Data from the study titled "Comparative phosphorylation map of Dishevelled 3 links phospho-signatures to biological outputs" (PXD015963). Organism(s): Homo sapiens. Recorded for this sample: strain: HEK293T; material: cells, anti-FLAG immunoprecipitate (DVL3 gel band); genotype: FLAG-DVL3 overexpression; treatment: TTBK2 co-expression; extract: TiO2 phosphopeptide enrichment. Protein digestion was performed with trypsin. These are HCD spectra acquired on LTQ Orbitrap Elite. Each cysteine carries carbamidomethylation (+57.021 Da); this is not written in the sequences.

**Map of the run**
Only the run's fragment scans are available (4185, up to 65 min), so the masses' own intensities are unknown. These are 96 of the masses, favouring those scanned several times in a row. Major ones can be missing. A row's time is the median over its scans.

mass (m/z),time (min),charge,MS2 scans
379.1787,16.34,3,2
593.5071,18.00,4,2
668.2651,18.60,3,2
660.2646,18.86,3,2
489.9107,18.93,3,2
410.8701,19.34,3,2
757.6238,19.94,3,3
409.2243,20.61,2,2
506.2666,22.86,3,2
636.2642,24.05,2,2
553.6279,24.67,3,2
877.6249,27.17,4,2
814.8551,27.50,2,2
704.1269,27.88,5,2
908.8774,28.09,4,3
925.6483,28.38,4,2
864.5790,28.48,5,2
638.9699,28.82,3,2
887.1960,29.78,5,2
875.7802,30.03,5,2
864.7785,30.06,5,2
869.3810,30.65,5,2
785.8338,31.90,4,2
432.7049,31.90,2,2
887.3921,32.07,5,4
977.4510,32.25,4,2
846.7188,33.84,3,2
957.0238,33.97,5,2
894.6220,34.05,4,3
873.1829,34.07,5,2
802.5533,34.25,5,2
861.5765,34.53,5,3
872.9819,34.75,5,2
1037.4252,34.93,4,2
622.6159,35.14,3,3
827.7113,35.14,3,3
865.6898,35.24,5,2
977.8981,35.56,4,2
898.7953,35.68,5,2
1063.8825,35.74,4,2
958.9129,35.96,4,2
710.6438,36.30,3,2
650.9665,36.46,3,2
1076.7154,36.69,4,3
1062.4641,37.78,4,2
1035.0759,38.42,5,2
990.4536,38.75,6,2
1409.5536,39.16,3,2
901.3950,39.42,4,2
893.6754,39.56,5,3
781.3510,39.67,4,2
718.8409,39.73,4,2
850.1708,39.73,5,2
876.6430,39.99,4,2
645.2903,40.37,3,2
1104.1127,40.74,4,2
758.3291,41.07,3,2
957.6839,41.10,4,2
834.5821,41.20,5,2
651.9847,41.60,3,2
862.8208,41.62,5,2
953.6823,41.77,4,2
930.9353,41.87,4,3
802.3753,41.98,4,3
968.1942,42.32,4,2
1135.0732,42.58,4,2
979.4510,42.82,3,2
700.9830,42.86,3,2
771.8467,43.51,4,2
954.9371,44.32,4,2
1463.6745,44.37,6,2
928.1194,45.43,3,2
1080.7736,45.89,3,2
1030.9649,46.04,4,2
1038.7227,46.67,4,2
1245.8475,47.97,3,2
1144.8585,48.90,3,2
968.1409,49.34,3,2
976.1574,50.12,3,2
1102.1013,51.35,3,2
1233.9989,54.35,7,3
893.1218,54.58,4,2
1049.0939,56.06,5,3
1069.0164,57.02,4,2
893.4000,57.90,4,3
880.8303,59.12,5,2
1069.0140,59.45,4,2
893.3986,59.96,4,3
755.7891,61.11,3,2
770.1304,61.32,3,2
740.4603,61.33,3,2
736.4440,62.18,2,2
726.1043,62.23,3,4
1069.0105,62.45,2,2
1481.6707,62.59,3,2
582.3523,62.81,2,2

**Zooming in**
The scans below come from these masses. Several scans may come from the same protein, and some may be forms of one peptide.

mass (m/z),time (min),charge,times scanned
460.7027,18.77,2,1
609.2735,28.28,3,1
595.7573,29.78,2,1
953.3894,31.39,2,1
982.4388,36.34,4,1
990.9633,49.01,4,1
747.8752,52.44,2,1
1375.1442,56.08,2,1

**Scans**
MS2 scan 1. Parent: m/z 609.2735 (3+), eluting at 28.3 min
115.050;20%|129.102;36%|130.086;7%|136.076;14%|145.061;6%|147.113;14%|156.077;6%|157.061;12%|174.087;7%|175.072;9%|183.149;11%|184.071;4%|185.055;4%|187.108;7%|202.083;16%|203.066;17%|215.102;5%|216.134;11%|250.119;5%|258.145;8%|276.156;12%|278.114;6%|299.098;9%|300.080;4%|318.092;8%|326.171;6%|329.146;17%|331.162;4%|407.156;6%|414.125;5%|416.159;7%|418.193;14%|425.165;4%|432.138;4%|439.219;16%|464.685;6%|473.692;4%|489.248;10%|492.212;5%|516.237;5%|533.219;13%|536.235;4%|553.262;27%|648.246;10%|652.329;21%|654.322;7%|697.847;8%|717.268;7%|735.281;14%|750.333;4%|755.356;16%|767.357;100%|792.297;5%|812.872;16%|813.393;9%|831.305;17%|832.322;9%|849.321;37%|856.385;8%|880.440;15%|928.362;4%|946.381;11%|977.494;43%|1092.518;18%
Identified fragments: 115.050 -> b2; 129.102 -> y1-H2O; 130.086 -> y1-NH3; 136.076 -> Y immonium; 145.061 -> GS internal; 147.113 -> y1; 157.061 -> SS-H2O internal; 174.087 -> a3; 175.072 -> SS internal; 184.071 -> b3-H2O; 185.055 -> SD-H2O internal; 187.108 -> DV-CO internal; 202.083 -> b3; 203.066 -> SD internal; 215.102 -> DV internal; 216.134 -> SK internal; 250.119 -> NY-CO internal; 258.145 -> y2-H2O; 276.156 -> y2; 278.114 -> NY internal; 299.098 -> b4-H2O; 300.080 -> SDD-H2O internal; 318.092 -> SDD internal; 326.171 -> DPI internal; 329.146 -> DVN internal; 331.162 -> SKD internal; 407.156 -> NYE internal; 414.125 -> b5-H2O; 416.159 -> b9-H2O(2+); 418.193 -> DSSK internal; 425.165 -> b9(2+); 432.138 -> b5; 439.219 -> y3; 464.685 -> b10-H2O(2+); 473.692 -> b10(2+); 489.248 -> y8(2+); 492.212 -> DVNY internal; 536.235 -> y4-NH3; 553.262 -> y4; 652.329 -> y5; 654.322 -> y11(2+); 697.847 -> y12(2+); 717.268 -> b8-NH3; 750.333 -> y6-NH3; 755.356 -> y13(2+); 767.357 -> y6; 812.872 -> y14(2+); 831.305 -> b9-H2O; 849.321 -> b9; 856.385 -> y15(2+); 880.440 -> y7; 928.362 -> b10-H2O; 946.381 -> b10; 977.494 -> y8; 1092.518 -> y9
Candidate peptides: {"GGSDDSSKDPIDVNYEK": "99%"}
Protein: Poly [ADP-ribose] polymerase 1 (PARP1, P09874)

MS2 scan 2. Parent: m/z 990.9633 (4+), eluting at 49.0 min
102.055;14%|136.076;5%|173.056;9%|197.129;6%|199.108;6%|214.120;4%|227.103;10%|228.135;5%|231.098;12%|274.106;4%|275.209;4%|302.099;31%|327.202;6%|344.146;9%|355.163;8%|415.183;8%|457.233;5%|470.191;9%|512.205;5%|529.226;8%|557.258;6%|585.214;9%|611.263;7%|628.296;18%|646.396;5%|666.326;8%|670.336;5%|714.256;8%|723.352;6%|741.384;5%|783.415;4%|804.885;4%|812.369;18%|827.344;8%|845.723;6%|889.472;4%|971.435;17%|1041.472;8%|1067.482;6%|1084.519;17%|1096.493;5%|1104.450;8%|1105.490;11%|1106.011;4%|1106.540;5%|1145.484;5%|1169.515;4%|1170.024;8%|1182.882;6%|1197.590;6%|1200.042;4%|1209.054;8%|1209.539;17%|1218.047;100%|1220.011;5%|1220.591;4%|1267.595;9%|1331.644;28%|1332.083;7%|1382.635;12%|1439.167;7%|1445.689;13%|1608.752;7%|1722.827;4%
Identified fragments: 102.055 -> E immonium; 136.076 -> Y immonium; 173.056 -> b2; 197.129 -> VP internal; 199.108 -> PE-CO internal; 214.120 -> NV internal; 227.103 -> PE internal; 228.135 -> LN internal; 231.098 -> TE internal; 274.106 -> a3; 275.209 -> y2; 302.099 -> b3; 327.202 -> LNV internal; 344.146 -> LDD internal; 355.163 -> PEQ internal; 415.183 -> b4; 457.233 -> LDDI internal; 470.191 -> PEQD internal; 512.205 -> b5-NH3; 529.226 -> b5; 585.214 -> PEQDD internal; 611.263 -> b6-NH3; 628.296 -> b6; 646.396 -> y5; 666.326 -> y11(2+); 714.256 -> PEQDDE internal; 723.352 -> y12(2+); 741.384 -> b7; 804.885 -> y13(2+); 812.369 -> y20(3+); 889.472 -> y7; 971.435 -> b9; 1067.482 -> b10-NH3; 1084.519 -> b10; 1096.493 -> y18-NH3(2+); 1169.515 -> y19(2+); 1170.024 -> y19(2+) M+1; 1182.882 -> y30(3+); 1197.590 -> b11; 1209.054 -> y20-H2O(2+); 1209.539 -> y20-NH3(2+); 1218.047 -> y20(2+); 1220.591 -> y31(3+); 1267.595 -> y21(2+); 1331.644 -> y11; 1382.635 -> y23(2+); 1439.167 -> y24(2+); 1445.689 -> y12; 1608.752 -> y13
Candidate peptides: {"DGELNVLDDILTEVPEQDDELYNPESEQDKNEKK": "99%"}
Protein: YTH domain-containing protein 1 (YTHDC1, Q96MU7)

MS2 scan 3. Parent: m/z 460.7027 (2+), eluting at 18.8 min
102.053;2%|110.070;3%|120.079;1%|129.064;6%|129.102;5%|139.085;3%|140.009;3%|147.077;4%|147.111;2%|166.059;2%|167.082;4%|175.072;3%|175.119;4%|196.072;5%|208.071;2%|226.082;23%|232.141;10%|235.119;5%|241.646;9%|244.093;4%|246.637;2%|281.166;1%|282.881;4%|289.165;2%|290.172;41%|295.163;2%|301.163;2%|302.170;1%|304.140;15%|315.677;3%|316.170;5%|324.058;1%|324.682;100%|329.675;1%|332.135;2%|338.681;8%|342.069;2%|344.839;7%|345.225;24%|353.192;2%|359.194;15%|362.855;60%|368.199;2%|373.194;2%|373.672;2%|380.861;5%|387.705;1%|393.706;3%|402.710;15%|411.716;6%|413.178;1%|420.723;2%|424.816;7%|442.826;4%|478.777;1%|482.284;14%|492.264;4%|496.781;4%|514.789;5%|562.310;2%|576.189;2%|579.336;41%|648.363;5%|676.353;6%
Identified fragments: 110.070 -> H immonium; 147.077 -> a2; 175.072 -> b2; 175.119 -> y1; 232.141 -> y2; 235.119 -> PH internal; 241.646 -> y4(2+); 244.093 -> b3-H3PO4; 290.172 -> y5(2+); 324.058 -> b3-H2O; 324.682 -> y6-H3PO4(2+); 342.069 -> b3; 345.225 -> y3; 368.199 -> y7-H3PO4(2+); 373.672 -> y6(2+); 411.716 -> parent-H3PO4(2+); 482.284 -> y4; 562.310 -> y5-NH3; 579.336 -> y5; 648.363 -> y6-H3PO4
Candidate peptides: {"SSS[Phospho]PHLGR": "99%"}
Protein: Tau-tubulin kinase 2 (TTBK2, Q6IQ55)

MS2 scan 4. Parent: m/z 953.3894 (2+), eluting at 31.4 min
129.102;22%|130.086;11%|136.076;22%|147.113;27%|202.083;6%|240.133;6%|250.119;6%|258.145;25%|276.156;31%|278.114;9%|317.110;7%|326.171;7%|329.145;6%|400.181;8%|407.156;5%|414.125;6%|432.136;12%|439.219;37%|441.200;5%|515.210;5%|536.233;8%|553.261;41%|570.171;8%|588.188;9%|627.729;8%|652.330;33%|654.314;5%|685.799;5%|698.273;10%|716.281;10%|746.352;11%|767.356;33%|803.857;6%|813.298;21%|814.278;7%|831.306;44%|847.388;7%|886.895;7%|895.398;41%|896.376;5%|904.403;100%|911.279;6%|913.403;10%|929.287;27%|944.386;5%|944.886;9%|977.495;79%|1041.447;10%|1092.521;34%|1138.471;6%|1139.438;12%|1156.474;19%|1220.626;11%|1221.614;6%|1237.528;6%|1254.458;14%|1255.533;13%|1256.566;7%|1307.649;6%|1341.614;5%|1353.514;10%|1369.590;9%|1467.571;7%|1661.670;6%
Against scan 1, this peptide measures about 79.97 Da heavier. Shared peaks include that scan's y1, y2, y3, y4, y5, y6, y8 and y9. Moved by the same mass, divided by the ion's charge: scan 1's b9 to 929.287, y15(2+) to 896.376.
Identified fragments: 129.102 -> y1-H2O; 130.086 -> y1-NH3; 136.076 -> Y immonium; 147.113 -> y1; 202.083 -> b3; 250.119 -> NY-CO internal; 258.145 -> y2-H2O; 276.156 -> y2; 278.114 -> NY internal; 317.110 -> b4; 326.171 -> DPI internal; 329.145 -> DVN internal; 407.156 -> NYE internal; 414.125 -> b5-H2O; 432.136 -> b5; 439.219 -> y3; 441.200 -> DPID internal; 536.233 -> y4-NH3; 553.261 -> y4; 588.188 -> b7-H3PO4; 627.729 -> b12(2+); 652.330 -> y5; 716.281 -> b8-H3PO4; 746.352 -> y13-H3PO4(2+); 767.356 -> y6; 803.857 -> y14-H3PO4(2+); 831.306 -> b9-H3PO4; 847.388 -> y15-H3PO4(2+); 896.376 -> y15(2+); 904.403 -> parent-H3PO4(2+); 911.279 -> b9-H2O; 929.287 -> b9; 944.386 -> parent-H2O(2+); 944.886 -> parent-NH3(2+); 977.495 -> y8; 1041.447 -> b11-H3PO4; 1092.521 -> y9; 1139.438 -> b11; 1156.474 -> b12-H3PO4; 1220.626 -> y10; 1254.458 -> b12; 1255.533 -> b13-H3PO4; 1307.649 -> y11; 1353.514 -> b13; 1369.590 -> b14-H3PO4; 1467.571 -> b14
Candidate peptides: {"GGSDDS[Phospho]SKDPIDVNYEK": "95%", "GGSDDSS[Phospho]KDPIDVNYEK": "5%"}
These differ only in where the modification sits.
Protein: Poly [ADP-ribose] polymerase 1 (PARP1, P09874)

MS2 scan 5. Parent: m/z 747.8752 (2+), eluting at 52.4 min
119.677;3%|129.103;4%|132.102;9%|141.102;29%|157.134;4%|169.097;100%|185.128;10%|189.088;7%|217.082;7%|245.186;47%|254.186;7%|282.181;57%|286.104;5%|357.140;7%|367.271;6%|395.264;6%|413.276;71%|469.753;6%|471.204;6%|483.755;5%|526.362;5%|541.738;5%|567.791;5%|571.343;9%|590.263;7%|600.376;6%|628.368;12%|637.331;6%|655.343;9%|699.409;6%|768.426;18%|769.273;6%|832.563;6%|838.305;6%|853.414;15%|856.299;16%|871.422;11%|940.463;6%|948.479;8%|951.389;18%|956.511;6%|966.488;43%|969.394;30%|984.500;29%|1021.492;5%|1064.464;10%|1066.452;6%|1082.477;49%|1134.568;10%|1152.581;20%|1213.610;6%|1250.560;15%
Identified fragments: 132.102 -> y1; 141.102 -> PA-CO internal; 157.134 -> AL-CO internal; 169.097 -> PA internal; 185.128 -> AL internal; 189.088 -> a2; 217.082 -> b2; 245.186 -> y2; 282.181 -> LPA internal; 286.104 -> b3-H3PO4; 357.140 -> b4-H3PO4; 395.264 -> y4-H2O; 413.276 -> y4; 526.362 -> y5; 541.738 -> b10(2+); 590.263 -> b11(2+); 769.273 -> b7; 838.305 -> b8-H2O; 856.299 -> b8; 871.422 -> b9-H3PO4; 951.389 -> b9-H2O; 969.394 -> b9; 984.500 -> b10-H3PO4; 1064.464 -> b10-H2O; 1082.477 -> b10; 1152.581 -> b12-H3PO4; 1250.560 -> b12
Candidate peptides: {"DTS[Phospho]AGKESILPALL": "95%"}
Protein: Tau-tubulin kinase 2 (TTBK2, Q6IQ55)

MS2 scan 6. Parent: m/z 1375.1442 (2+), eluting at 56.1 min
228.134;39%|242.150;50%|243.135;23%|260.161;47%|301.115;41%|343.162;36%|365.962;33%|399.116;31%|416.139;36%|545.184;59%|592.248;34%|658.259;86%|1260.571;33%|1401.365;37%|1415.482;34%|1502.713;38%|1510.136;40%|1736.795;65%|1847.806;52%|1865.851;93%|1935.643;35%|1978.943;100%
Identified fragments: 228.134 -> QV internal; 242.150 -> y2-H2O; 243.135 -> y2-NH3; 260.161 -> y2; 301.115 -> DNA internal; 343.162 -> b3; 416.139 -> DNAD internal; 658.259 -> b6; 1260.571 -> y11; 1502.713 -> y13; 1736.795 -> y15; 1865.851 -> y16; 1978.943 -> y17
Candidate peptides: {"IDNADELLESFLEGFHDESTQVQL": "90%"}
Protein: AP-2 complex subunit beta (AP2B1, P63010) (or a close relative)

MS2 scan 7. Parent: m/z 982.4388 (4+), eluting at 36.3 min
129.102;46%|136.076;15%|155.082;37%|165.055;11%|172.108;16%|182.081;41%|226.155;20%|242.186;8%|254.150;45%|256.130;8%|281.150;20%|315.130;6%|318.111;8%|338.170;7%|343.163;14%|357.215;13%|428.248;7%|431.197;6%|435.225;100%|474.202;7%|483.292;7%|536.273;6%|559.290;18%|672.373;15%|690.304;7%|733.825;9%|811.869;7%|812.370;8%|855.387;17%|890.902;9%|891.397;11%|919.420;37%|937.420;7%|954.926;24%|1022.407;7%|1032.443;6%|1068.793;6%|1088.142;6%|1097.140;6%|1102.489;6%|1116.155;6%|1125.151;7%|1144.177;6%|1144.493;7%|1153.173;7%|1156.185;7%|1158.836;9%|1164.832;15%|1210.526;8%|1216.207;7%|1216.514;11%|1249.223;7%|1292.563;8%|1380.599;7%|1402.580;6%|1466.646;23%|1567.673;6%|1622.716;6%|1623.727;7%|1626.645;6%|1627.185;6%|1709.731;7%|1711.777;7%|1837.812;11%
Identified fragments: none made
Candidate peptides: no reliable match

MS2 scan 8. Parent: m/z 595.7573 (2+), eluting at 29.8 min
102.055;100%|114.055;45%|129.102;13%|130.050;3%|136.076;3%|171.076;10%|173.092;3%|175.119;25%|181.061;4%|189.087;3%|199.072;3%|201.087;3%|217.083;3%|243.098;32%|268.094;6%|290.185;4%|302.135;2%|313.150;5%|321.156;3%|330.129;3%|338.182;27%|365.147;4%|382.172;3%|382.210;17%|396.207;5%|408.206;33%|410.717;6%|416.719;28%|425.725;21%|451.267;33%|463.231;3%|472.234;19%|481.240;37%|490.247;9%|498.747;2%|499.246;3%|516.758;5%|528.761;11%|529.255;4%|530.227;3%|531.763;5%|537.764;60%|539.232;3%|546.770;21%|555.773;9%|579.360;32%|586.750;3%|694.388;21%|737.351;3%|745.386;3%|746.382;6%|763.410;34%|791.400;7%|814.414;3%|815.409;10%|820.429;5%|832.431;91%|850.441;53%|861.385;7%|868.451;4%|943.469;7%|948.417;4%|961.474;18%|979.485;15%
Identified fragments: 102.055 -> E immonium; 114.055 -> b1; 136.076 -> Y immonium; 175.119 -> y1; 189.087 -> ES-CO internal; 199.072 -> ES-H2O internal; 217.083 -> ES internal; 243.098 -> b2; 290.185 -> y4(2+); 302.135 -> a3; 321.156 -> y2-NH3; 330.129 -> b3; 338.182 -> y2; 382.210 -> y6-H3PO4(2+); 425.725 -> y7-H3PO4(2+); 451.267 -> y3; 490.247 -> y8-H3PO4(2+); 530.227 -> y8-H2O(2+); 539.232 -> y8(2+); 546.770 -> parent-H3PO4(2+); 579.360 -> y4; 586.750 -> parent-H2O(2+); 694.388 -> y5; 763.410 -> y6-H3PO4; 850.441 -> y7-H3PO4; 861.385 -> y6; 948.417 -> y7; 979.485 -> y8-H3PO4
Candidate peptides: {"[Acetyl]-AESS[Phospho]DKLYR": "99%"}
Protein: Poly [ADP-ribose] polymerase 1 (PARP1, P09874)

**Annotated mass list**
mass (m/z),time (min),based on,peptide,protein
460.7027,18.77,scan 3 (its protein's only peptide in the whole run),SSS[Phospho]PHLGR,TTBK2 (rests on one peptide)
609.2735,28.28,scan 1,GGSDDSSKDPIDVNYEK,PARP1
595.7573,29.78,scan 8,[Acetyl]-AESS[Phospho]DKLYR,PARP1
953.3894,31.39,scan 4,GGSDDS[Phospho]SKDPIDVNYEK (site uncertain),PARP1
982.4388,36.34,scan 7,no label,-
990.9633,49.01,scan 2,DGELNVLDDILTEVPEQDDELYNPESEQDKNEKK,YTHDC1
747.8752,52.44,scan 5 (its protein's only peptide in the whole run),DTS[Phospho]AGKESILPALL,TTBK2 (rests on one peptide)
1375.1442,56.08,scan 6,IDNADELLESFLEGFHDESTQVQL,AP2B1 (or a close relative)

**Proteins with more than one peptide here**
- Scans 1, 4 and 8: 2 peptides of Poly [ADP-ribose] polymerase 1 (PARP1, P09874). These scans cover residues 2-10 and 780-796 of its 1014 residues.
- Scans 3 and 5: 2 peptides of Tau-tubulin kinase 2 (TTBK2, Q6IQ55). These scans cover residues 477-490 and 1180-1187 of its 1244 residues.